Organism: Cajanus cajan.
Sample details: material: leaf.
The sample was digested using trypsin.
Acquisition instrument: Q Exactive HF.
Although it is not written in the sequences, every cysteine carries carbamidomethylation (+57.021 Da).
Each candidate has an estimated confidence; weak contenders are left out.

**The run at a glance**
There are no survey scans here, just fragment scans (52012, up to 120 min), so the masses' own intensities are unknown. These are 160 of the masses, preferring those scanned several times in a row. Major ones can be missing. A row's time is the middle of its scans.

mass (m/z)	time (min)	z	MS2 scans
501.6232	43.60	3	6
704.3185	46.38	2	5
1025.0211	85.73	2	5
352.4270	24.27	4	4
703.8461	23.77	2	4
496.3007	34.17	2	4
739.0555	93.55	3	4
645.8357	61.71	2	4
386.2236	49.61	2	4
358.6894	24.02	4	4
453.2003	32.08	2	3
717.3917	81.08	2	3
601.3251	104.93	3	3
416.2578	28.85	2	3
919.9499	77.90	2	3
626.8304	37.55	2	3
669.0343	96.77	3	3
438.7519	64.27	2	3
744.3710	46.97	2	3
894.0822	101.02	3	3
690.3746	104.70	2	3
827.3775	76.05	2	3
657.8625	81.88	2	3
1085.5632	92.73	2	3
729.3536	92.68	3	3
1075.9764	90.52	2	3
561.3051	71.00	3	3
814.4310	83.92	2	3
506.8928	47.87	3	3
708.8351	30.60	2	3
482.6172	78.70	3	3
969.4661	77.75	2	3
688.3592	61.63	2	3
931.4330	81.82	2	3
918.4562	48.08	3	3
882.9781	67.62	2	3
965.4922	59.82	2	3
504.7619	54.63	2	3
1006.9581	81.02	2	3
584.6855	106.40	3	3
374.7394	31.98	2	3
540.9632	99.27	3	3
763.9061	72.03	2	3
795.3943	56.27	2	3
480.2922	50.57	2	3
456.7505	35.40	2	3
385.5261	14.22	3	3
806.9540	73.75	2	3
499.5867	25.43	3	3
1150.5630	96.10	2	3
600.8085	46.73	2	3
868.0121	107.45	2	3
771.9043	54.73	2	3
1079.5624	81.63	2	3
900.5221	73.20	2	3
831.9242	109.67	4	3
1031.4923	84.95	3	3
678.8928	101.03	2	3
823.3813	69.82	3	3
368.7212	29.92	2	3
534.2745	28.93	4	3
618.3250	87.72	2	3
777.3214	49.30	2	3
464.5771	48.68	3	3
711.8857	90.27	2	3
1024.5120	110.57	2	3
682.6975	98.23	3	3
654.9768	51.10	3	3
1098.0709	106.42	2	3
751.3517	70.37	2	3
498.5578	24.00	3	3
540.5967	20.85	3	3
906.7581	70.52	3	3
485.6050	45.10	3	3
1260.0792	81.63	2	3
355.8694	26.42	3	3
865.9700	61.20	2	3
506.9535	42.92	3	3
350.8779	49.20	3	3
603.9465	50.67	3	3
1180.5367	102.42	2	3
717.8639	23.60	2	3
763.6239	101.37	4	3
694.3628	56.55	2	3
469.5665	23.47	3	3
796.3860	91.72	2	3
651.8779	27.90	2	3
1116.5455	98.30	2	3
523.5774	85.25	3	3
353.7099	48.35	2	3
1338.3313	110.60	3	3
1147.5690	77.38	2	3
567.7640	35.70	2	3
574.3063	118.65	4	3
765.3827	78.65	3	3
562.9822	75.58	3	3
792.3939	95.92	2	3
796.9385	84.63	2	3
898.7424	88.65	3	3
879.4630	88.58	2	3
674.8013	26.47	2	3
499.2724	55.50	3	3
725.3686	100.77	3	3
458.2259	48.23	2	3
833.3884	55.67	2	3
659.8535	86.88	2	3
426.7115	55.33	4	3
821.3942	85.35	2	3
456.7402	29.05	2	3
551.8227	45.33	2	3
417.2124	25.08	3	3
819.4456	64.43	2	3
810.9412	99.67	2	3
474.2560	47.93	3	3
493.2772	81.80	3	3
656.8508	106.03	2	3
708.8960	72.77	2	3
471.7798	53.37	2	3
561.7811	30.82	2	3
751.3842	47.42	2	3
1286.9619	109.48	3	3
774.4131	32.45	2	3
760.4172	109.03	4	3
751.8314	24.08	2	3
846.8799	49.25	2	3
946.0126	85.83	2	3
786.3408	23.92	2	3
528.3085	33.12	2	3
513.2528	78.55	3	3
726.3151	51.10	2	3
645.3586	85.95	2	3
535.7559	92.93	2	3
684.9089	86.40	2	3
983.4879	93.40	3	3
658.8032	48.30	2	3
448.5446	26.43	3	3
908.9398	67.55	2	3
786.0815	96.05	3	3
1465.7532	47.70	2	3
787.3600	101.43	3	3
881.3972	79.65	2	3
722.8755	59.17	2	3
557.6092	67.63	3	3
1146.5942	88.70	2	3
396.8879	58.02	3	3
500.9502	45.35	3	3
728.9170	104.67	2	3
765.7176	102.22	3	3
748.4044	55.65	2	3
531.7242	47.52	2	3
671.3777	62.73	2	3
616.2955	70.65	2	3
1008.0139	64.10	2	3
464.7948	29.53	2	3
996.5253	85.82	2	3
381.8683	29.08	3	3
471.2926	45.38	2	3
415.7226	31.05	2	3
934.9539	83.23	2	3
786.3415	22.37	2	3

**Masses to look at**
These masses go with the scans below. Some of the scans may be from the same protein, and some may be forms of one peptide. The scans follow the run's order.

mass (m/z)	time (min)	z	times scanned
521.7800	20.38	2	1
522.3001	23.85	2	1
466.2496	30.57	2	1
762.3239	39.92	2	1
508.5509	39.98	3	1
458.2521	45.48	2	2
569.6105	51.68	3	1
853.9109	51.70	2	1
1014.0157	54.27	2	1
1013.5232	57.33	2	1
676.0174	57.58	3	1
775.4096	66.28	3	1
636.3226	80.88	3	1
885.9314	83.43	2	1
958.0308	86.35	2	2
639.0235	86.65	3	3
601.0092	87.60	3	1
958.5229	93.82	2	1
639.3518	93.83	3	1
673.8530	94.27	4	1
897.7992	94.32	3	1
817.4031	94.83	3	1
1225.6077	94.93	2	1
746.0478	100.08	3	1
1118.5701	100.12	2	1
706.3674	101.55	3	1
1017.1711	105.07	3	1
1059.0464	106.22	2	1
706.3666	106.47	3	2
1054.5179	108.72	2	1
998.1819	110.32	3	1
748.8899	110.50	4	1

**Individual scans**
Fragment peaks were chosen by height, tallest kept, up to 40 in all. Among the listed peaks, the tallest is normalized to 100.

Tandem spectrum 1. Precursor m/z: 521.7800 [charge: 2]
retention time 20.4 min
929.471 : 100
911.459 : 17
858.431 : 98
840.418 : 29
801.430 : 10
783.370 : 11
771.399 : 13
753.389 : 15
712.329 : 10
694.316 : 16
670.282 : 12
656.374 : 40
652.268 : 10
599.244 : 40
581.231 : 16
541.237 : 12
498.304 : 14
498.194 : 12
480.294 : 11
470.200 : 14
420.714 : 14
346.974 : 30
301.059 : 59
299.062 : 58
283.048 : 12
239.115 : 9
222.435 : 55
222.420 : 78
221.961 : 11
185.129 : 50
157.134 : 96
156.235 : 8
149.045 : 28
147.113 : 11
First choice: IASDSAHTIK, probability 0.99
Labelled peaks:
  929.47 y9
  858.43 y8
  157.13 a2
  185.13 b2
  656.37 y6
  840.42 y8-H2O
  911.46 y9-H2O
  753.39 y7-H2O
  498.30 y4
  420.71 y8-H2O^2+
  771.40 y7
  783.37 b8
  147.11 y1
  480.29 y4-H2O
  239.12 internal-HT

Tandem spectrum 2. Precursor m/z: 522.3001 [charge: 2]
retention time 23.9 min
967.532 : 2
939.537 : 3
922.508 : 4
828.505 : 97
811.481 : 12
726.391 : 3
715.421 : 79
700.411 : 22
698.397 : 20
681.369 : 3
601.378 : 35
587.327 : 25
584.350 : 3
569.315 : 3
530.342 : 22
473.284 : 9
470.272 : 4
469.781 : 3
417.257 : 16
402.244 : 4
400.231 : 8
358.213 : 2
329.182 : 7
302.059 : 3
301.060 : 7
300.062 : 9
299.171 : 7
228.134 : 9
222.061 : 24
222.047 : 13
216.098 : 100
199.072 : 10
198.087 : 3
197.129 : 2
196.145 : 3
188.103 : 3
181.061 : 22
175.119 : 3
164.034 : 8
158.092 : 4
First choice: SQLNAINRK, probability 0.99
Labelled peaks:
  216.10 b2
  828.51 y7
  715.42 y6
  601.38 y5
  530.34 y4
  698.40 y6-NH3
  417.26 y3
  811.48 y7-NH3
  199.07 b2-NH3
  228.13 internal-LN
  400.23 y3-NH3
  329.18 b3
  299.17 internal-LNA
  470.27 y8-NH3^2+
  198.09 b2-H2O
  939.54 y8-NH3
  188.10 a2
  584.35 y5-NH3
  358.21 y6^2+

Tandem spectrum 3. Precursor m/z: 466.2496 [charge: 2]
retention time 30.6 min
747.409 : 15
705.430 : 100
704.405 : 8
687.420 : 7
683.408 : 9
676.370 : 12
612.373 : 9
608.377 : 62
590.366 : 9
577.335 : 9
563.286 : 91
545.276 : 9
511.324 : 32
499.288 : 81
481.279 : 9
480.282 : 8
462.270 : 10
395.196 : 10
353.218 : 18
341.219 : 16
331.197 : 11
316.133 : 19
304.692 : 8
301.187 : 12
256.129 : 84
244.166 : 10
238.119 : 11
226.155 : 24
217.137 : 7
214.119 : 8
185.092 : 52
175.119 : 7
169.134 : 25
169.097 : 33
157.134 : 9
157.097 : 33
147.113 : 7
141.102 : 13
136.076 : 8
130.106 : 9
First choice: SPAIPAM(ox)TK, probability 0.99
Labelled peaks:
  563.29 y5
  256.13 b3
  499.29 y5-CH4SO
  185.09 b2
  157.10 a2
  316.13 internal-PAM(ox)
  353.22 internal-AIPA
  747.41 y7
  676.37 y6
  238.12 b3-H2O
  331.20 y3-CH4SO
  395.20 y3
  612.37 y6-CH4SO
  683.41 y7-CH4SO
  545.28 y5-H2O
  147.11 y1

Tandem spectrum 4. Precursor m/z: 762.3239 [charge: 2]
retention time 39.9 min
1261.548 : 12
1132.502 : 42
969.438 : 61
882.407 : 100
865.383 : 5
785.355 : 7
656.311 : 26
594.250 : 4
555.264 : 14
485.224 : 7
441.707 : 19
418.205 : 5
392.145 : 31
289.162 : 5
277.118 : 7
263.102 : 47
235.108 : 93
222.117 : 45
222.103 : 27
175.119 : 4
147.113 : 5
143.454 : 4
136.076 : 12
First choice: DFEYSPETHENR, probability 0.99
Labelled peaks:
  882.41 y7
  235.11 a2
  969.44 y8
  263.10 b2
  1132.50 y9
  392.15 b3
  656.31 y5
  441.71 y7^2+
  555.26 y4
  1261.55 y10
  136.08 Imm-Y
  485.22 y8^2+
  785.36 y6
  277.12 internal-FE
  289.16 y2
  418.21 y3
  865.38 y7-NH3
  594.25 internal-PETHE
  175.12 y1

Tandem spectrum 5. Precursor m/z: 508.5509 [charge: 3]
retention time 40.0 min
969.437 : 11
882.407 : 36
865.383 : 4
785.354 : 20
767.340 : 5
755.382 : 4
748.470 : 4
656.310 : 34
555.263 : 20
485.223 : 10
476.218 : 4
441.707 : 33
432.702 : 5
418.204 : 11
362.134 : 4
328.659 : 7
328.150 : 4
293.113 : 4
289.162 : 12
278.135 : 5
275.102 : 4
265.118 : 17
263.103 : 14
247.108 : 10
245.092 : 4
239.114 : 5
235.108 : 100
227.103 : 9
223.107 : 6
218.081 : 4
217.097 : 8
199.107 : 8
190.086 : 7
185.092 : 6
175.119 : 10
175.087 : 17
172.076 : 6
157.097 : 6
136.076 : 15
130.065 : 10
The same neutral mass as scan 4, at another charge and at about the same time. The peaks in common include scan 4's y3, y4, y5, y6, y7, y7^2+, y8 and y8^2+.
First choice: DFEYSPETHENR, probability 0.99
Labelled peaks:
  235.11 a2
  882.41 y7
  656.31 y5
  441.71 y7^2+
  555.26 y4
  785.35 y6
  265.12 internal-EY-CO
  136.08 Imm-Y
  263.10 b2
  289.16 y2
  969.44 y8
  418.20 y3
  485.22 y8^2+
  175.12 y1
  227.10 internal-PE
  199.11 internal-PE-CO
  328.66 y5^2+
  157.10 internal-SP-CO
  185.09 internal-SP
  432.70 y7-H2O^2+
  278.14 y4^2+
  239.11 internal-TH
  767.34 y6-H2O
  245.09 b2-H2O
  275.10 internal-EY-H2O
  328.15 internal-PET
  865.38 y7-NH3
  293.11 internal-EY
  476.22 y8-H2O^2+

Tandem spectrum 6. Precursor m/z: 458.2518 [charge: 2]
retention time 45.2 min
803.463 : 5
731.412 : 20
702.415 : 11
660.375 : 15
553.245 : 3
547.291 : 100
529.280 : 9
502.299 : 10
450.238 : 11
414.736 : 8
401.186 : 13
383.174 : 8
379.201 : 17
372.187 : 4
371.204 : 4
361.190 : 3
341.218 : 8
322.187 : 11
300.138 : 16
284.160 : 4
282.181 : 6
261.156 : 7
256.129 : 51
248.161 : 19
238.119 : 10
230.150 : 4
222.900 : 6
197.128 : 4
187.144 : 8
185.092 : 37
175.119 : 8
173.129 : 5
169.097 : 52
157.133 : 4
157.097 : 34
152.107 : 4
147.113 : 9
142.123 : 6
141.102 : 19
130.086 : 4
Relative to scan 3, this peptide measures about 16.00 Da lighter. Recurring here: scan 3's b2, b3 and y1. Shifted by that mass: that scan's y3 to 379.20, y5 to 547.29, y6 to 660.38, y7 to 731.41.
First choice: SPAIPAMTK, probability 0.99
Labelled peaks:
  547.29 y5
  169.10 internal-PA
  256.13 b3
  185.09 b2
  157.10 a2
  731.41 y7
  141.10 internal-PA-CO
  248.16 y2
  379.20 y3
  300.14 internal-PAM
  660.38 y6
  401.19 internal-PAMT
  450.24 y4
  238.12 b3-H2O
  529.28 y5-H2O
  147.11 y1
  414.74 y8^2+
  282.18 internal-PAI
  130.09 y1-NH3
  230.15 y2-H2O
  361.19 y3-H2O

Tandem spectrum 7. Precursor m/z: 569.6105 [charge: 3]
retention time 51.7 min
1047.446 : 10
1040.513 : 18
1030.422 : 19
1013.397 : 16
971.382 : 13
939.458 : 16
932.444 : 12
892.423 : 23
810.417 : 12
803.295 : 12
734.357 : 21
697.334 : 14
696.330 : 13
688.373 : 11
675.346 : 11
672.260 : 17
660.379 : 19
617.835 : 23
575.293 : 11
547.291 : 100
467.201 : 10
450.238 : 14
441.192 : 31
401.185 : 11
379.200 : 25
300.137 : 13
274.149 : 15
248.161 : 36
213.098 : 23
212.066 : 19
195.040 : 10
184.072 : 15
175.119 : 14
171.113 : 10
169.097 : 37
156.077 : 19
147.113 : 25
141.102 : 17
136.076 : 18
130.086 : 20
Against scan 6, this peptide measures about 791.32 Da heavier. The peaks in common include scan 6's y1, y2, y3, y4, y5 and y6. Shifted by that mass: scan 6's b3 to 1047.45 (b9 here).
First choice: NNEDYRSPAIPAMTK, probability 0.99
Labelled peaks:
  547.29 y5
  169.10 internal-PA
  248.16 y2
  147.11 y1
  379.20 y3
  617.84 y11^2+
  130.09 y1-NH3
  212.07 b2-NH3
  660.38 y6
  1030.42 b9-NH3
  136.08 Imm-Y
  141.10 internal-PA-CO
  274.15 y5^2+
  450.24 y4
  300.14 internal-PAM
  401.19 internal-PAMT
  675.35 y12^2+
  1047.45 b9

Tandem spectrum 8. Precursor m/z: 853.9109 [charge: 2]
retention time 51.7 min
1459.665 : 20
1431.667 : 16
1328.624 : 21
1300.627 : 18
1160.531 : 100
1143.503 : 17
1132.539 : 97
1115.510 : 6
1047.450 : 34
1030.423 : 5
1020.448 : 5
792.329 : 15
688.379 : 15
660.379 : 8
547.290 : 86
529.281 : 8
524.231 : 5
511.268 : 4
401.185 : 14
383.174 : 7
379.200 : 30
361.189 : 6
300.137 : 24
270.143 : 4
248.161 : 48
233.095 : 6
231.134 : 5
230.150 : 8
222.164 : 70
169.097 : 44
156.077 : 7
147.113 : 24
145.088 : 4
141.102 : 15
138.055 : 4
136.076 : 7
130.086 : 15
Same neutral mass as scan 7, at another charge and at about the same time. The peaks in common include scan 7's b9, y1, y2, y3, y5 and y6.
First choice: NNEDYRSPAIPAMTK, probability 0.90
Labelled peaks:
  1160.53 b10
  1132.54 a10
  547.29 y5
  248.16 y2
  169.10 internal-PA
  1047.45 b9
  379.20 y3
  147.11 y1
  300.14 internal-PAM
  1328.62 b12
  1459.67 b13
  1300.63 a12
  1143.50 b10-NH3
  1431.67 a13
  792.33 b6
  130.09 y1-NH3
  141.10 internal-PA-CO
  401.19 internal-PAMT
  529.28 y5-H2O
  230.15 y2-H2O
  660.38 y6
  136.08 Imm-Y
  361.19 y3-H2O
  233.10 internal-MT
  1030.42 b9-NH3
  524.23 b9^2+
  231.13 y2-NH3

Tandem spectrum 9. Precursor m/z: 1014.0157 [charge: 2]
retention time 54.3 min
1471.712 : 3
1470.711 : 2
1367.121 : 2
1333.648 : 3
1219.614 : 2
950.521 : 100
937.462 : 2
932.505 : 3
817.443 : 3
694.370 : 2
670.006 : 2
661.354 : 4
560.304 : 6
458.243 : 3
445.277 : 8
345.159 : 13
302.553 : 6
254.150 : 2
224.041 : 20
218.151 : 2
First choice: AICIVHNETATGVTN(deam)NLAK, probability 0.95
Labelled peaks:
  345.16 b3
  445.28 y4
  560.30 y5
  661.35 y6
  1333.65 y13
  817.44 y8
  1471.71 y14 iso1
  458.24 b4
  694.37 b6
  1470.71 y14
  1219.61 y12
  937.46 b8
  218.15 y2

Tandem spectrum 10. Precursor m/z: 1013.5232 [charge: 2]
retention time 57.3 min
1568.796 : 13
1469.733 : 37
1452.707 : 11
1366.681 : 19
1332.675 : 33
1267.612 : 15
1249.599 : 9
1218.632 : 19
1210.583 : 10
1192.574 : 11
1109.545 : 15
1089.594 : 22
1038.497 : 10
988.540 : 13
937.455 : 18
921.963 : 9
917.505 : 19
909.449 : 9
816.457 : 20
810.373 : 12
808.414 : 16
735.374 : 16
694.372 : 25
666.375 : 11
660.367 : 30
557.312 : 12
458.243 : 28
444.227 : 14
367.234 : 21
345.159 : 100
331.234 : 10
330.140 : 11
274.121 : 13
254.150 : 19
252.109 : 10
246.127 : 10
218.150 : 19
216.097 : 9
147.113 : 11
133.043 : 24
Compared with scan 9, this peptide measures about 0.99 Da lighter. Recurring here: scan 9's b3, b4, b6, b8 and y2. Shifted by that mass: scan 9's y6 to 660.37, y8 to 816.46, y12 to 1218.63, y13 to 1332.68, y14 to 1469.73.
First choice: AICIVHNETATGVTNNLAK, probability 0.99
Labelled peaks:
  345.16 b3
  1469.73 y14
  1332.68 y13
  660.37 y6
  458.24 b4
  694.37 b6
  133.04 Imm-C(cam)
  1089.59 y11
  816.46 y8
  917.51 y9
  1218.63 y12
  1366.68 b13
  218.15 y2
  937.46 b8
  735.37 y14^2+
  808.41 b7
  1109.55 b10
  1267.61 b12
  988.54 y10
  1568.80 y15
  274.12 internal-IC
  557.31 b5
  147.11 y1
  666.38 a6
  1192.57 b11-H2O
  1452.71 y14-NH3
  330.14 internal-TNN
  246.13 internal-IC-CO
  252.11 internal-HN
  1038.50 b9
  1210.58 b11
  331.23 y3
  1249.60 b12-H2O
  216.10 internal-TN

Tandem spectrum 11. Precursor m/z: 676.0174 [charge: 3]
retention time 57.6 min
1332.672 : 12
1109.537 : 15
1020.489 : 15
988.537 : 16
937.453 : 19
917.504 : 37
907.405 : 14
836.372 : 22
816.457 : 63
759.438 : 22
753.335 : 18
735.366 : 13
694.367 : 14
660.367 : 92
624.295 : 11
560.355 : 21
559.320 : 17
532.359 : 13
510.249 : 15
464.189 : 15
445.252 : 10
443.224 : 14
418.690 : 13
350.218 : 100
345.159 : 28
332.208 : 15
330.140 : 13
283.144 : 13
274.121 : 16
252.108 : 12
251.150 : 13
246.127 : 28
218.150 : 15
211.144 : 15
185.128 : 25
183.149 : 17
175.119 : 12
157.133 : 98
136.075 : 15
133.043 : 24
Same neutral mass as scan 10, at another charge and at about the same time. The peaks in common include scan 10's b10, y2, y6, y8, y9, y10, y13 and y14^2+.
First choice: AICIVHNETATGVTNNLAK, probability 0.99
Labelled peaks:
  350.22 internal-IVH
  157.13 a2
  660.37 y6
  816.46 y8
  917.50 y9
  345.16 b3
  246.13 internal-IC-CO
  185.13 b2
  133.04 Imm-C(cam)
  759.44 y7
  937.45 b8
  559.32 y5
  274.12 internal-IC
  988.54 y10
  218.15 y2
  1109.54 b10
  1020.49 b9-H2O
  510.25 internal-CIVH
  694.37 b6
  443.22 internal-TNNL
  735.37 y14^2+
  330.14 internal-TNN
  1332.67 y13
  252.11 internal-HN

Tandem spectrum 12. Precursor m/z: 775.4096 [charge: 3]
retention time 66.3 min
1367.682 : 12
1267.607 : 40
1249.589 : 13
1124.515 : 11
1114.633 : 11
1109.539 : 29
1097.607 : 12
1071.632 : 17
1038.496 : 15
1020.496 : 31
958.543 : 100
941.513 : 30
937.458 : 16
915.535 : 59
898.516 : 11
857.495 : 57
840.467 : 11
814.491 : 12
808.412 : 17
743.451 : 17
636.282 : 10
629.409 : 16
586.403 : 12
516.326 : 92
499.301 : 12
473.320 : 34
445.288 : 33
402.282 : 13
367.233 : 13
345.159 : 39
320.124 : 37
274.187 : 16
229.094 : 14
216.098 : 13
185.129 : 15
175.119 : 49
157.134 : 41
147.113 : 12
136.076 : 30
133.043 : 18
Compared with scan 10, this peptide measures about 298.18 Da heavier. The peaks in common include scan 10's b3, b7, b8, b9, b10 and b12. Moved by the same mass: that scan's y1 to 445.29 (y3 here), y2 to 516.33 (y4 here), y3 to 629.41 (y5 here), y6 to 958.54 (y8 here), y8 to 1114.63 (y10 here).
First choice: AICIVHNETATGVTNNLAK(carb)VR, probability 0.90
Labelled peaks:
  958.54 y8
  516.33 y4
  857.50 y7
  175.12 y1
  157.13 a2
  1267.61 b12
  345.16 b3
  445.29 y3
  1020.50 b9-H2O
  941.51 y8-NH3
  1109.54 b10
  133.04 Imm-C(cam)
  808.41 b7
  743.45 y6
  274.19 y2
  629.41 y5
  937.46 b8
  1038.50 b9
  185.13 b2
  229.09 internal-NN
  1249.59 b12-H2O
  216.10 internal-TN
  499.30 y4-NH3
  1097.61 y10-NH3
  840.47 y7-NH3
  1114.63 y10

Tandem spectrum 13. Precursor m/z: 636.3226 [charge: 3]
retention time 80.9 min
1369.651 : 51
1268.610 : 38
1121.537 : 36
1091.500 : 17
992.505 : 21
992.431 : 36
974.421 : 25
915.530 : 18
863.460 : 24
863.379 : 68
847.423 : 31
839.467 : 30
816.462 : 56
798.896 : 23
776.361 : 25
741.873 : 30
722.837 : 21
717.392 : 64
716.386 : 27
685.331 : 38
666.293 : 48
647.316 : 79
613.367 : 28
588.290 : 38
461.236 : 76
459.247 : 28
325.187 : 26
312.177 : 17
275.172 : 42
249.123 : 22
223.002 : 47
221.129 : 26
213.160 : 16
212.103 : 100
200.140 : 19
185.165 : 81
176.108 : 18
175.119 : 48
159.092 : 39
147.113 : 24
First choice: LKFNVDVVESEWGEGAK, probability 0.99
Labelled peaks:
  647.32 y6
  461.24 y5
  717.39 b6
  816.46 b7
  275.17 y3
  159.09 Imm-W
  992.43 y9
  776.36 y7
  974.42 y9-H2O
  147.11 y1
  200.14 y2-H2O
  915.53 b8
  1091.50 y10
Likely interfering peptide: VIPNLTFEEFKEFHR (3+), giving y1 175.12, b2 213.16, y2 312.18, y3 459.25, y4 588.29, y5 716.39, y8 1121.54, y9 1268.61, y10 1369.65

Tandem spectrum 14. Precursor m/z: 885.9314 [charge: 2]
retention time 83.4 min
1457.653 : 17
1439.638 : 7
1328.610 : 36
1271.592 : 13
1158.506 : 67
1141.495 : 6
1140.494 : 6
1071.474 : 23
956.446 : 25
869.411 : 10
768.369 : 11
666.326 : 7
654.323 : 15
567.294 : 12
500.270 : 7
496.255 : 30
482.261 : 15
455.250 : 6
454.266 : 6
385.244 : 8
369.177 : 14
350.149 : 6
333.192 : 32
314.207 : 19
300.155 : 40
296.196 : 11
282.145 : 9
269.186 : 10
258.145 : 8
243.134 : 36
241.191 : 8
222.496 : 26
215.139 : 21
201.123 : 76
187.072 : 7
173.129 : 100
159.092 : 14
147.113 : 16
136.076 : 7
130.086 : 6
First choice: SILEGLSDSTNSAYWK, probability 0.99
Labelled peaks:
  173.13 a2
  201.12 b2
  1158.51 y10
  300.16 internal-LEG
  1328.61 y12
  243.13 internal-LE
  333.19 y2
  496.26 y3
  956.45 y8
  1071.47 y9
  215.14 internal-LE-CO
  314.21 b3
  1457.65 y13
  147.11 y1
  654.32 y5
  482.26 b5-H2O
  159.09 Imm-W
  1271.59 y11
  567.29 y4
  768.37 y6
  296.20 b3-H2O
  869.41 y7
  282.15 internal-LEG-H2O
  258.15 internal-GLS
  136.08 Imm-Y
  1439.64 y13-H2O
  500.27 b5
  187.07 internal-EG
  1141.50 y10-H2O iso1
  1140.49 y10-H2O
  130.09 y1-NH3
  350.15 internal-YW

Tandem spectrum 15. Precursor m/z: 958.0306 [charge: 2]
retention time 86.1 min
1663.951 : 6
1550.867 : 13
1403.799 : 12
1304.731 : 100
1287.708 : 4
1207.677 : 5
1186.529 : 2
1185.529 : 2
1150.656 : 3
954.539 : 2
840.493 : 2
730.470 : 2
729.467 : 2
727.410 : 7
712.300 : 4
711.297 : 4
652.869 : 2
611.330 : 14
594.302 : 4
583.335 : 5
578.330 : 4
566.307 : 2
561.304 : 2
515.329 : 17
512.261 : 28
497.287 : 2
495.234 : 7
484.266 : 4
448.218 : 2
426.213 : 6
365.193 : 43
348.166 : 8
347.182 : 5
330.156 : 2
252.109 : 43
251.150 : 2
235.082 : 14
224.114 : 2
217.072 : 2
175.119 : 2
First choice: NHLFVPGPVNIPDQVIR, probability 0.99
Labelled peaks:
  1304.73 y12
  365.19 b3
  252.11 b2
  512.26 b4
  515.33 y4
  235.08 b2-NH3
  611.33 b5
  1550.87 y14
  1403.80 y13
  348.17 b3-NH3
  495.23 b4-NH3
  727.41 y6
  1663.95 y15
  1207.68 y11
  347.18 b3-H2O
  583.34 a5
  1287.71 y12-NH3
  578.33 internal-PGPVNI
  594.30 b5-NH3
  484.27 a4
  1150.66 y10
  224.11 a2
  251.15 internal-HL
  175.12 y1
  954.54 y8
  840.49 y7
  652.87 y12^2+
  497.29 internal-HLFV

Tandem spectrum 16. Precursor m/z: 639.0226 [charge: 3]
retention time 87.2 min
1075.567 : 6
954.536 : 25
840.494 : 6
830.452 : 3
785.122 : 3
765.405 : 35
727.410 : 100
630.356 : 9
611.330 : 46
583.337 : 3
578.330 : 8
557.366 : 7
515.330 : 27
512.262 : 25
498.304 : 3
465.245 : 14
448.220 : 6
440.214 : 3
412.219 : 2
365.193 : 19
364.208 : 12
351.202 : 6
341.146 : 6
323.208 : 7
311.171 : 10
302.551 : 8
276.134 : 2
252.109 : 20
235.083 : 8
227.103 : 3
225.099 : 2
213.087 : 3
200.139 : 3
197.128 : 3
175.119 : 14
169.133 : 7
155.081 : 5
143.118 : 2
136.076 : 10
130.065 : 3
Same neutral mass as scan 15, in a different charge state. Shared peaks include scan 15's b3, b4, b5, y1, y4, y6, y7 and y8.
First choice: NHLFVPGPVNIPDQVIR, probability 0.99
Labelled peaks:
  727.41 y6
  611.33 b5
  765.41 b7
  515.33 y4
  512.26 b4
  954.54 y8
  252.11 b2
  365.19 b3
  465.25 internal-PGPVN
  175.12 y1
  364.21 y6^2+
  311.17 internal-PVN
  630.36 y5
  235.08 b2-NH3
  578.33 internal-PGPVNI
  169.13 internal-VP-CO
  840.49 y7
  341.15 internal-PDQ
  351.20 internal-VPGP
  1075.57 b10
  155.08 internal-PG
  498.30 y4-NH3
  583.34 a5
  197.13 internal-VP
  213.09 internal-PD
  440.21 internal-NIPD

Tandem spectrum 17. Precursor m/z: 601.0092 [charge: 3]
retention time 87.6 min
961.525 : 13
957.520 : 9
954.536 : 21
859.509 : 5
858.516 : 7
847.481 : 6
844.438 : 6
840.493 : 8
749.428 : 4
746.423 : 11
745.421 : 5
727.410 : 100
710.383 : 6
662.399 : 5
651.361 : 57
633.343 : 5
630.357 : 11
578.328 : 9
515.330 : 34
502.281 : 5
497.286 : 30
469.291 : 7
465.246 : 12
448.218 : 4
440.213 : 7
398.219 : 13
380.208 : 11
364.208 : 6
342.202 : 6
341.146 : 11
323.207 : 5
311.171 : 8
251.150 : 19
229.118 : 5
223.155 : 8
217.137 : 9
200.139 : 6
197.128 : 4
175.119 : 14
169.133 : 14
Relative to scan 16, the neutral mass is about 114.04 Da lighter. Recurring here: that scan's y1, y4, y5, y6, y6^2+, y7 and y8. Moved by the same mass: that scan's b3 to 251.15 (b2 here), b4 to 398.22 (b3 here), b5 to 497.29 (b4 here), b7 to 651.36 (b6 here), b10 to 961.53 (b9 here).
First choice: HLFVPGPVNIPDQVIR, probability 0.99
Labelled peaks:
  727.41 y6
  651.36 b6
  515.33 y4
  497.29 b4
  954.54 y8
  251.15 b2
  175.12 y1
  169.13 internal-VP-CO
  961.53 b9
  398.22 b3
  465.25 internal-PGPVN
  341.15 internal-PDQ
  380.21 b3-H2O
  630.36 y5
  578.33 internal-PGPVNI
  223.16 a2
  311.17 internal-PVN
  840.49 y7
  440.21 internal-NIPD
  469.29 a4
  847.48 b8
  710.38 y6-NH3
  364.21 y6^2+
  197.13 internal-VP

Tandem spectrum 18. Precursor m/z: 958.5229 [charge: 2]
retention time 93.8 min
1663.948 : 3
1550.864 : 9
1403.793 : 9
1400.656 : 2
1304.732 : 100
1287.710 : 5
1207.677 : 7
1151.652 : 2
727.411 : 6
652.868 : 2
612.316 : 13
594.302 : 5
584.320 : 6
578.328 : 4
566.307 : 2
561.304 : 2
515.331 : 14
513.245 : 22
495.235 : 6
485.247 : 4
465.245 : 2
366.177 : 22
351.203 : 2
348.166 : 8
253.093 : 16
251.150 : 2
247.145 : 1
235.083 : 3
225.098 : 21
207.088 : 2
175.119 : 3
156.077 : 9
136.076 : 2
Relative to scan 15, this peptide measures about 0.98 Da heavier. Shared peaks include that scan's y4, y6, y11, y12, y12^2+, y13, y14 and y15. Moved by the same mass: that scan's b2 to 253.09, b3 to 366.18, b4 to 513.25, b5 to 612.32.
First choice: N(deam)HLFVPGPVNIPDQVIR, probability 0.98
Labelled peaks:
  1304.73 y12
  366.18 b3
  513.25 b4
  225.10 a2
  253.09 b2
  515.33 y4
  612.32 b5
  1403.79 y13
  1550.86 y14
  348.17 b3-H2O
  1207.68 y11
  727.41 y6
  495.24 b4-H2O
  584.32 a5
  1287.71 y12-NH3
  594.30 b5-H2O
  578.33 internal-PGPVNI
  485.25 a4
  175.12 y1
  235.08 b2-H2O
  1663.95 y15
  251.15 internal-HL
  465.25 internal-PGPVN
  652.87 y12^2+
  351.20 internal-VPGP
  247.15 internal-FV

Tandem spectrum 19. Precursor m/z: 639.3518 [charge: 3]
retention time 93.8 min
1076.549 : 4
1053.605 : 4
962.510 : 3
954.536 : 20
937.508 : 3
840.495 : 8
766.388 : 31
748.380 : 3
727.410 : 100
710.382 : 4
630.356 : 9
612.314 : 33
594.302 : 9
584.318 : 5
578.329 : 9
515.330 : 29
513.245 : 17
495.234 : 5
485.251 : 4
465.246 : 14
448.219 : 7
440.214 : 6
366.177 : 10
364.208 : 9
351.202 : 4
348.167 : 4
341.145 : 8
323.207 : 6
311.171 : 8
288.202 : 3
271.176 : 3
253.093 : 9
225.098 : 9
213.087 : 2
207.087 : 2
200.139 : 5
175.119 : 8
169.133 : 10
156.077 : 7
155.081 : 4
The same neutral mass as scan 18, in a different charge state and at about the same time. Shared peaks include scan 18's b2, b3, b4, b5, y1, y4 and y6.
First choice: N(deam)HLFVPGPVNIPDQVIR, probability 0.99
Labelled peaks:
  727.41 y6
  612.31 b5
  766.39 b7
  515.33 y4
  954.54 y8
  513.25 b4
  465.25 internal-PGPVN
  366.18 b3
  594.30 b5-H2O
  364.21 y6^2+
  225.10 a2
  578.33 internal-PGPVNI
  630.36 y5
  253.09 b2
  311.17 internal-PVN
  840.50 y7
  341.15 internal-PDQ
  175.12 y1
  440.21 internal-NIPD
  495.23 b4-H2O
  584.32 a5
  1076.55 b10
  351.20 internal-VPGP
  710.38 y6-NH3
  485.25 a4
  348.17 b3-H2O
  155.08 internal-PG
  1053.61 y9
  937.51 y8-NH3
  962.51 b9
  271.18 y2-NH3
  288.20 y2
  748.38 b7-H2O
  213.09 internal-PD

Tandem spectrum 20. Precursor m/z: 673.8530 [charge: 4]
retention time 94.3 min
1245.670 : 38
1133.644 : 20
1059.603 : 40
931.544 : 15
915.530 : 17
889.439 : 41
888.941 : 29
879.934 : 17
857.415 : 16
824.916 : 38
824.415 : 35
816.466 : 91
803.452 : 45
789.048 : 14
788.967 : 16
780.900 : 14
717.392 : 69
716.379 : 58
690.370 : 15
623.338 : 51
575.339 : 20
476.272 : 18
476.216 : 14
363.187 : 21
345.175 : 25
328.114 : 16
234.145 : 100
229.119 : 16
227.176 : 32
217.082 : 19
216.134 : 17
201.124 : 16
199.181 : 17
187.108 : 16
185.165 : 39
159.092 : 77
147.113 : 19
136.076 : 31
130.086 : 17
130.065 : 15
First choice: LKFNVDVVESEWGEGAKLDVLESK via the M+1 peak, probability 0.99
Labelled peaks:
  234.15 y2
  816.47 b7
  159.09 Imm-W
  717.39 b6
  716.38 y13^2+
  623.34 y12^2+
  803.45 y7
  889.44 y16^2+ iso1
  1059.60 y10
  824.92 y15^2+ iso1
  1245.67 y12
  824.42 y15^2+
  888.94 y16^2+
  345.18 y3-H2O
  363.19 y3
  575.34 y5
  147.11 y1
  217.08 internal-ES
  476.27 y4
  879.93 y16-H2O^2+
  216.13 y2-H2O
  915.53 b8
  130.09 y1-NH3
  229.12 internal-VE
  201.12 internal-VE-CO
  931.54 y8
  690.37 y6
  476.22 internal-FNVD
  780.90 y14^2+

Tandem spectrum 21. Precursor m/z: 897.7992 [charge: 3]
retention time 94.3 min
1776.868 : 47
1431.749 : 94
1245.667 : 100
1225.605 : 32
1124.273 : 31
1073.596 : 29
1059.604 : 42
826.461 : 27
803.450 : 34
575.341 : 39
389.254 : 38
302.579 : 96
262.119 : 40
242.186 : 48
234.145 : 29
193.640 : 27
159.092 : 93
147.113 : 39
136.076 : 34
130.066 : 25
Against scan 13, this peptide measures about 784.43 Da heavier. The peaks in common include that scan's y1. Shifted by that mass: that scan's y3 to 1059.60 (y10 here), y5 to 1245.67 (y12 here), y6 to 1431.75 (y13 here), y9 to 1776.87 (y16 here).
First choice: LKFNVDVVESEWGEGAKLDVLESK, probability 0.90
Labelled peaks:
  1245.67 y12
  1431.75 y13
  159.09 Imm-W
  242.19 b2
  1776.87 y16
  1059.60 y10
  262.12 internal-FN
  147.11 y1
  575.34 y5
  389.25 b3
  803.45 y7
  1225.61 y22^2+
  234.15 y2

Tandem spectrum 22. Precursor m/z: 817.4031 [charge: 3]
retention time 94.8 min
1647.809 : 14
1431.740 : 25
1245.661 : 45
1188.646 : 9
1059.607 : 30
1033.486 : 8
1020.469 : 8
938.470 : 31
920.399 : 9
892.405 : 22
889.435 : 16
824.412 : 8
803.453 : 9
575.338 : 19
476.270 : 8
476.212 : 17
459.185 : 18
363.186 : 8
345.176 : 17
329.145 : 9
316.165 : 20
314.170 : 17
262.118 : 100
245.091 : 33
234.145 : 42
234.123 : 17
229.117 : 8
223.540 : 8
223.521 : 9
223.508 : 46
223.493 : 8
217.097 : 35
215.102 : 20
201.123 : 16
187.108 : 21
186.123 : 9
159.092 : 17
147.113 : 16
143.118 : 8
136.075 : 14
Against scan 21, the neutral mass is about 241.19 Da lighter. Shared peaks include that scan's y1, y2, y5, y7, y10, y12 and y13.
First choice: FNVDVVESEWGEGAKLDVLESK, probability 0.90
Labelled peaks:
  262.12 b2
  1245.66 y12
  234.15 y2
  245.09 b2-NH3
  938.47 y17^2+
  1059.61 y10
  1431.74 y13
  187.11 internal-VD-CO
  215.10 internal-VD
  575.34 y5
  459.19 b4-NH3
  234.12 a2
  314.17 internal-VDV
  159.09 Imm-W
  476.21 b4
  345.18 y3-H2O
  201.12 internal-VE-CO
  147.11 y1
  1647.81 y15
  329.15 internal-NVD
  803.45 y7
  1188.65 y11
  229.12 internal-VE
  476.27 y4
  824.41 y15^2+
  363.19 y3

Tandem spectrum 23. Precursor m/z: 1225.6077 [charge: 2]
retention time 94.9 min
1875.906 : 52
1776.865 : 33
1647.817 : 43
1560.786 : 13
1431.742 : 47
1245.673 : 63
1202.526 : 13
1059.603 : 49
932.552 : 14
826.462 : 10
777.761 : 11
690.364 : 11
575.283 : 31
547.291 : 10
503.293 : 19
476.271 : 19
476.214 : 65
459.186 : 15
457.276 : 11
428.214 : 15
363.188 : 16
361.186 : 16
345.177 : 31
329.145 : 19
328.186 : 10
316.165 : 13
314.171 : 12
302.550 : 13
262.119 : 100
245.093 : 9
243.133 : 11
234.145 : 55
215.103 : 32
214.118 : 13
The same neutral mass as scan 22, at another charge and at about the same time. The peaks in common include that scan's b4, y2, y3, y4, y10, y12, y13 and y15.
First choice: FNVDVVESEWGEGAKLDVLESK, probability 0.99
Labelled peaks:
  262.12 b2
  476.21 b4
  1245.67 y12
  234.15 y2
  1059.60 y10
  1431.74 y13
  1647.82 y15
  1776.87 y16
  215.10 internal-VD
  575.28 b5
  345.18 y3-H2O
  476.27 y4
  329.15 internal-NVD
  361.19 b3
  363.19 y3
  428.21 internal-NVDV
  459.19 b4-NH3
  1560.79 y14
  214.12 internal-NV
  314.17 internal-VDV
  243.13 internal-LE
  690.36 y6
  547.29 a5
  328.19 internal-VVE
  245.09 b2-NH3

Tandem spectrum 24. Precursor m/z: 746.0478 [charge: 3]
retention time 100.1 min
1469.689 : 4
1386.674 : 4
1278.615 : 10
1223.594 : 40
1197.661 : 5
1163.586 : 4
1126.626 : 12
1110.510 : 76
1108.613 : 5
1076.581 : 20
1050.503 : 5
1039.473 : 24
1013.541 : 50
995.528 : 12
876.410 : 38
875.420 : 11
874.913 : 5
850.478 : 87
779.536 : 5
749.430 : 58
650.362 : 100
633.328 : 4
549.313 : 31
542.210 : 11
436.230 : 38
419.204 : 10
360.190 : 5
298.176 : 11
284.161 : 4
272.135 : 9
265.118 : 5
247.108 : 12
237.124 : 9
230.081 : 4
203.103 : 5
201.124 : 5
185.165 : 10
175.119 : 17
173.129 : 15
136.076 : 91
First choice: KLFEDNEYALYTVTLFNR, probability 0.99
Labelled peaks:
  650.36 y5
  136.08 Imm-Y
  850.48 y7
  1110.51 b9
  749.43 y6
  1013.54 y8
  1223.59 b10
  436.23 y3
  876.41 b7
  549.31 y4
  1039.47 b8
  175.12 y1
  173.13 internal-TV-CO
  1126.63 y9
  995.53 y8-H2O
  247.11 internal-YT-H2O
  419.20 y3-NH3
  272.14 y2-NH3
  237.12 internal-YT-CO
  1197.66 y10
  201.12 internal-TV
  265.12 internal-YT
  1108.61 y9-H2O
  633.33 b5
  1469.69 b12-H2O

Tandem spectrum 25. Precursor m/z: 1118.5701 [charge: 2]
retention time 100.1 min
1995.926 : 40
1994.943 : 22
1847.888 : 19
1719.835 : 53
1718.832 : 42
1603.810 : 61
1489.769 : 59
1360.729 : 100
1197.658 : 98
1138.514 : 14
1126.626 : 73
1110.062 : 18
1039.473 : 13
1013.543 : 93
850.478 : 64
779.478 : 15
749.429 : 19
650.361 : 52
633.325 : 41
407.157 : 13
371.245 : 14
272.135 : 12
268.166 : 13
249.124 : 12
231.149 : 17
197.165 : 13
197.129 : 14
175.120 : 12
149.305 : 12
Same neutral mass as scan 24, at another charge and at about the same time. The peaks in common include scan 24's b8, y1, y5, y6, y7, y8, y9 and y10.
First choice: KLFEDNEYALYTVTLFNR, probability 0.99
Labelled peaks:
  1360.73 y11
  1197.66 y10
  1013.54 y8
  1126.63 y9
  850.48 y7
  1603.81 y13
  1489.77 y12
  1719.84 y14 iso1
  650.36 y5
  1718.83 y14
  633.33 b5
  1994.94 y16
  1847.89 y15
  749.43 y6
  1110.06 parent-NH3^2+
  371.25 b3-H2O
  407.16 internal-NEY
  1039.47 b8
  175.12 y1
  272.14 y2-NH3

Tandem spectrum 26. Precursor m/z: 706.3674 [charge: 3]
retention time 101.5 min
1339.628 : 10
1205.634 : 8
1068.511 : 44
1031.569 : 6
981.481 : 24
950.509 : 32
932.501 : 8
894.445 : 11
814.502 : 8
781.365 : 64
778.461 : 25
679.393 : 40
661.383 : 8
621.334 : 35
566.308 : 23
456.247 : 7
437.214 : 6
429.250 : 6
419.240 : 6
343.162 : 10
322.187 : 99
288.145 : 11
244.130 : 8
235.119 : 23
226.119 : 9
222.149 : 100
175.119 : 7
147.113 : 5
First choice: HPALFIVDGVSSICALDFR, probability 0.99
Labelled peaks:
  322.19 y2
  781.37 y6
  1068.51 y9
  679.39 b6
  621.33 y5
  950.51 b9
  778.46 b7
  981.48 y8
  235.12 b2
  566.31 b5
  288.15 b3-H2O
  894.45 y7
  1339.63 y12
  226.12 internal-GVS-H2O
  661.38 b6-H2O
  244.13 internal-GVS
  1205.63 b12-H2O
  932.50 b9-H2O
  175.12 y1
  1031.57 b10-H2O
  437.21 y3
  429.25 internal-PALF
  419.24 b4

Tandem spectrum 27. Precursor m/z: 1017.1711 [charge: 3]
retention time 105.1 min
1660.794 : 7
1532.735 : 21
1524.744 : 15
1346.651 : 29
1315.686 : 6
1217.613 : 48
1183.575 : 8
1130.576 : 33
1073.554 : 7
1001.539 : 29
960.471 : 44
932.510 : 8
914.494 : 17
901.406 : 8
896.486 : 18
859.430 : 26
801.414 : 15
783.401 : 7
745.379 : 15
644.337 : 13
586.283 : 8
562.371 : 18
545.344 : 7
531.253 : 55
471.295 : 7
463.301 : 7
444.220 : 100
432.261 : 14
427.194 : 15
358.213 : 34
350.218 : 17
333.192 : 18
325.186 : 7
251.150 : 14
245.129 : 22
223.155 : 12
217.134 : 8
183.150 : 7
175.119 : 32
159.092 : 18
First choice: TTTGTPFLIPTTGTGAWESGLTNTLSPGDR, probability 0.90
Labelled peaks:
  444.22 y4
  531.25 y5
  1217.61 y12
  960.47 y9
  358.21 internal-PFL
  1130.58 y11
  175.12 y1
  1346.65 y13
  859.43 y8
  245.13 internal-PF
  1532.74 y14
  159.09 Imm-W
  914.49 b9-H2O
  801.41 b8-H2O
  427.19 y4-NH3
  745.38 y7
  644.34 y6
  932.51 b9
  217.13 internal-PF-CO
  1073.55 y10
  1660.79 y16
  471.30 internal-PFLI

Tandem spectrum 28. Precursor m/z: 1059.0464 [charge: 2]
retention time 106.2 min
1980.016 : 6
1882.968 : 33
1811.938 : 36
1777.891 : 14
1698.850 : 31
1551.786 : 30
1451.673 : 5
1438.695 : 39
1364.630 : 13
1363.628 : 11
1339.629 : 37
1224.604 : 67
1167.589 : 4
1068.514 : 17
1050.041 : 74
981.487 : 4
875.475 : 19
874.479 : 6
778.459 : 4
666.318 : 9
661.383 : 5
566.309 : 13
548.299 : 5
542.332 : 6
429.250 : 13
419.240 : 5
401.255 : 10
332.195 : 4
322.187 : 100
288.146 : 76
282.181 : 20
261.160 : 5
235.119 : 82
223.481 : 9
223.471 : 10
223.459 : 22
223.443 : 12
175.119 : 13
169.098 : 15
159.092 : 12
Same neutral mass as scan 26, in a different charge state, but 5 min later. Shared peaks include that scan's b4, b5, b7, y1, y2, y8, y9 and y12.
First choice: HPALFIVDGVSSICALDFR, probability 0.99
Labelled peaks:
  322.19 y2
  235.12 b2
  288.15 b3-H2O
  1050.04 parent-H2O^2+
  1224.60 y11
  1438.70 y13
  1339.63 y12
  1811.94 y16
  1882.97 y17
  1698.85 y15
  1551.79 y14
  282.18 internal-PAL
  875.48 b8-H2O
  1068.51 y9
  169.10 internal-PA
  1777.89 b17-H2O
  175.12 y1
  429.25 internal-PALF
  566.31 b5
  1980.02 y18
  542.33 internal-PALFI
  261.16 internal-LF
  661.38 b6-H2O
  419.24 b4
  548.30 b5-H2O
  332.20 internal-ALF
  778.46 b7
  981.49 y8
  1167.59 y10

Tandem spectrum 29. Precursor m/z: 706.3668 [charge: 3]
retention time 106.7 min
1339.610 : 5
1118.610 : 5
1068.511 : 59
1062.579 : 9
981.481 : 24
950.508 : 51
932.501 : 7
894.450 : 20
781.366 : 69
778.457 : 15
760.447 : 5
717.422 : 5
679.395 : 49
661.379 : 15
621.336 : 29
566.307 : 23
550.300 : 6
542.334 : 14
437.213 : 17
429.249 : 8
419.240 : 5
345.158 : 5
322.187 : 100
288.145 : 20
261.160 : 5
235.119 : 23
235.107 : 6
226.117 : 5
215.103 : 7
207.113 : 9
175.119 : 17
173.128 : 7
Same neutral mass as scan 28, in a different charge state. The peaks in common include scan 28's b2, b4, b5, b7, y1, y2, y8 and y9.
First choice: HPALFIVDGVSSICALDFR, probability 0.99
Labelled peaks:
  322.19 y2
  781.37 y6
  1068.51 y9
  950.51 b9
  679.40 b6
  621.34 y5
  981.48 y8
  566.31 b5
  235.12 b2
  894.45 y7
  288.15 b3-H2O
  437.21 y3
  175.12 y1
  661.38 b6-H2O
  778.46 b7
  542.33 internal-PALFI
  429.25 internal-PALF
  932.50 b9-H2O
  215.10 internal-VD
  550.30 y4
  419.24 b4
  261.16 internal-LF
  760.45 b7-H2O
  345.16 internal-ICA

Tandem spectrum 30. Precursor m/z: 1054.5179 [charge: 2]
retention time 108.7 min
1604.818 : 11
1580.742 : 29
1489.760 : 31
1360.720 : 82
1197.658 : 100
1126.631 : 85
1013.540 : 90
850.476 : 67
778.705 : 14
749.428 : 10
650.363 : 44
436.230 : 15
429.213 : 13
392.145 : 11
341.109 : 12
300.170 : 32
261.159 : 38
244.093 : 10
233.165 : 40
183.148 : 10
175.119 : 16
Against scan 24, this peptide measures about 128.10 Da lighter. Shared peaks include scan 24's y1, y3, y5, y6, y7, y8, y9 and y10.
First choice: LFEDNEYALYTVTLFNR, probability 0.99
Labelled peaks:
  1197.66 y10
  1013.54 y8
  1126.63 y9
  1360.72 y11
  850.48 y7
  650.36 y5
  233.17 a2
  261.16 b2
  1489.76 y12
  175.12 y1
  436.23 y3
  392.15 internal-FED
  749.43 y6
  244.09 internal-NE

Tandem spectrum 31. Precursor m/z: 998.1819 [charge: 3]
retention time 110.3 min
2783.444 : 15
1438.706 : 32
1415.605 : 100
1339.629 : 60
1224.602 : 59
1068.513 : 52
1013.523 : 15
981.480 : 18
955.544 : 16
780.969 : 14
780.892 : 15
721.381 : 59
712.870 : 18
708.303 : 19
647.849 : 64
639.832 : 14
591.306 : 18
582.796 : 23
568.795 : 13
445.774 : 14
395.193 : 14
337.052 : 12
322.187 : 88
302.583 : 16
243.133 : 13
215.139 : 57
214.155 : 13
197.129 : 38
Relative to scan 26, the neutral mass is about 875.44 Da heavier. The peaks in common include that scan's y2, y8, y9 and y12.
First choice: QILDSYRHPALFIVDGVSSICALDFR, probability 0.90
Labelled peaks:
  322.19 y2
  647.85 b11^2+
  1339.63 y12
  1224.60 y11
  721.38 b12^2+
  1068.51 y9
  1438.71 y13
  582.80 b10-NH3^2+
  712.87 b12-NH3^2+
  981.48 y8
  591.31 b10^2+
  1013.52 b8
  214.16 a2

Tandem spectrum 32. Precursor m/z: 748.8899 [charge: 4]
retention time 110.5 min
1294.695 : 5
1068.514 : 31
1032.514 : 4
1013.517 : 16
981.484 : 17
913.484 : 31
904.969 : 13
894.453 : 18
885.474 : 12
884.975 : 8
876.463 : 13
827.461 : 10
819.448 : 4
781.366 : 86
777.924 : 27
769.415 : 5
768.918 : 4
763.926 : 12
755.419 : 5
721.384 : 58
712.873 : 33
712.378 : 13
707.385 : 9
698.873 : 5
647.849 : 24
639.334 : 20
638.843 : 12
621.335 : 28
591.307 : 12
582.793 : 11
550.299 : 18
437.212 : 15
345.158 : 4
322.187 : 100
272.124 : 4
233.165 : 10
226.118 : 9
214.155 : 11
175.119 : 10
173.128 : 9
Same neutral mass as scan 31, at another charge and at about the same time. Recurring here: scan 31's b8, b10^2+, b11^2+, b12^2+, y2, y8 and y9.
First choice: QILDSYRHPALFIVDGVSSICALDFR, probability 0.99
Labelled peaks:
  322.19 y2
  781.37 y6
  721.38 b12^2+
  712.87 b12-NH3^2+
  1068.51 y9
  913.48 b16^2+
  621.34 y5
  777.92 b13^2+
  647.85 b11^2+
  639.33 b11-NH3^2+
  894.45 y7
  550.30 y4
  981.48 y8
  1013.52 b8
  437.21 y3
  904.97 b16-NH3^2+
  876.46 b7
  712.38 b12-H2O^2+
  591.31 b10^2+
  885.47 b15^2+ iso1
  638.84 b11-H2O^2+
  582.79 b10-NH3^2+
  214.16 a2
  827.46 b14^2+
  175.12 y1
  884.98 b15^2+
  769.42 b13-NH3^2+
  1294.70 b11
  345.16 internal-ICA
  768.92 b13-H2O^2+
  272.12 internal-VDG

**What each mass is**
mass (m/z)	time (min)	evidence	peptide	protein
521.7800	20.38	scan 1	IASDSAHTIK	alanine--glyoxylate transaminase (A0A151T1I8)
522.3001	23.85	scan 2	SQLNAINRK	V-type proton ATPase subunit C (A0A151T947)
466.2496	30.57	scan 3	SPAIPAM(ox)TK	alanine--glyoxylate transaminase (A0A151T1I8)
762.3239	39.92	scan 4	DFEYSPETHENR	V-type proton ATPase subunit C (A0A151T947)
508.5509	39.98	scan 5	DFEYSPETHENR	V-type proton ATPase subunit C (A0A151T947)
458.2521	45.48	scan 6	SPAIPAMTK	alanine--glyoxylate transaminase (A0A151T1I8)
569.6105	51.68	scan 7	NNEDYRSPAIPAMTK	alanine--glyoxylate transaminase (A0A151T1I8)
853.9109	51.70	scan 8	NNEDYRSPAIPAMTK	alanine--glyoxylate transaminase (A0A151T1I8)
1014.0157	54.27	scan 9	AICIVHNETATGVTN(deam)NLAK	alanine--glyoxylate transaminase (A0A151T1I8)
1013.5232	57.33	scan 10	AICIVHNETATGVTNNLAK	alanine--glyoxylate transaminase (A0A151T1I8)
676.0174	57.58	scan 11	AICIVHNETATGVTNNLAK	alanine--glyoxylate transaminase (A0A151T1I8)
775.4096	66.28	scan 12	AICIVHNETATGVTNNLAK(carb)VR	alanine--glyoxylate transaminase (A0A151T1I8)
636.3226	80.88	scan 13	LKFNVDVVESEWGEGAK	alanine--glyoxylate transaminase (A0A151T1I8)
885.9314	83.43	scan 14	SILEGLSDSTNSAYWK	V-type proton ATPase subunit C (A0A151T947)
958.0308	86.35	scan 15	NHLFVPGPVNIPDQVIR	alanine--glyoxylate transaminase (A0A151T1I8)
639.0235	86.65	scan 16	NHLFVPGPVNIPDQVIR	alanine--glyoxylate transaminase (A0A151T1I8)
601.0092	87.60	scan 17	HLFVPGPVNIPDQVIR	alanine--glyoxylate transaminase (A0A151T1I8)
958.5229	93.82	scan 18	N(deam)HLFVPGPVNIPDQVIR	alanine--glyoxylate transaminase (A0A151T1I8)
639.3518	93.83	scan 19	N(deam)HLFVPGPVNIPDQVIR	alanine--glyoxylate transaminase (A0A151T1I8)
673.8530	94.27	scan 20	LKFNVDVVESEWGEGAKLDVLESK via the M+1 peak	alanine--glyoxylate transaminase (A0A151T1I8)
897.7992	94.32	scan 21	LKFNVDVVESEWGEGAKLDVLESK	alanine--glyoxylate transaminase (A0A151T1I8)
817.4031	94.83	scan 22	FNVDVVESEWGEGAKLDVLESK	alanine--glyoxylate transaminase (A0A151T1I8)
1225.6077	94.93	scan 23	FNVDVVESEWGEGAKLDVLESK	alanine--glyoxylate transaminase (A0A151T1I8)
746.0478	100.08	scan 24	KLFEDNEYALYTVTLFNR	V-type proton ATPase subunit C (A0A151T947)
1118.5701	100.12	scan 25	KLFEDNEYALYTVTLFNR	V-type proton ATPase subunit C (A0A151T947)
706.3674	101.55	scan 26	HPALFIVDGVSSICALDFR	alanine--glyoxylate transaminase (A0A151T1I8)
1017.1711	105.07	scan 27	TTTGTPFLIPTTGTGAWESGLTNTLSPGDR	alanine--glyoxylate transaminase (A0A151T1I8)
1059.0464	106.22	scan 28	HPALFIVDGVSSICALDFR	alanine--glyoxylate transaminase (A0A151T1I8)
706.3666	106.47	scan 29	HPALFIVDGVSSICALDFR	alanine--glyoxylate transaminase (A0A151T1I8)
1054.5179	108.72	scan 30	LFEDNEYALYTVTLFNR	V-type proton ATPase subunit C (A0A151T947)
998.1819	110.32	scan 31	QILDSYRHPALFIVDGVSSICALDFR	alanine--glyoxylate transaminase (A0A151T1I8)
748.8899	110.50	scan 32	QILDSYRHPALFIVDGVSSICALDFR	alanine--glyoxylate transaminase (A0A151T1I8)

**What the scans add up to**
- Scans 1, 3, 6, 7, 8, 9, 10, 11, 12, 13, 15, 16, 17, 18, 19, 20, 21, 22, 23, 26, 27, 28, 29, 31 and 32: 13 peptides of alanine--glyoxylate transaminase (KK1_023265, A0A151T1I8). These scans cover residues 10-26, 31-45, 57-86 and 106-186 of its 401 residues.
- Scans 2, 4, 5, 14, 24, 25 and 30: 5 peptides of V-type proton ATPase subunit C (KK1_018146, A0A151T947). These scans cover residues 148-156, 214-231, 249-260 and 332-347 of its 377 residues.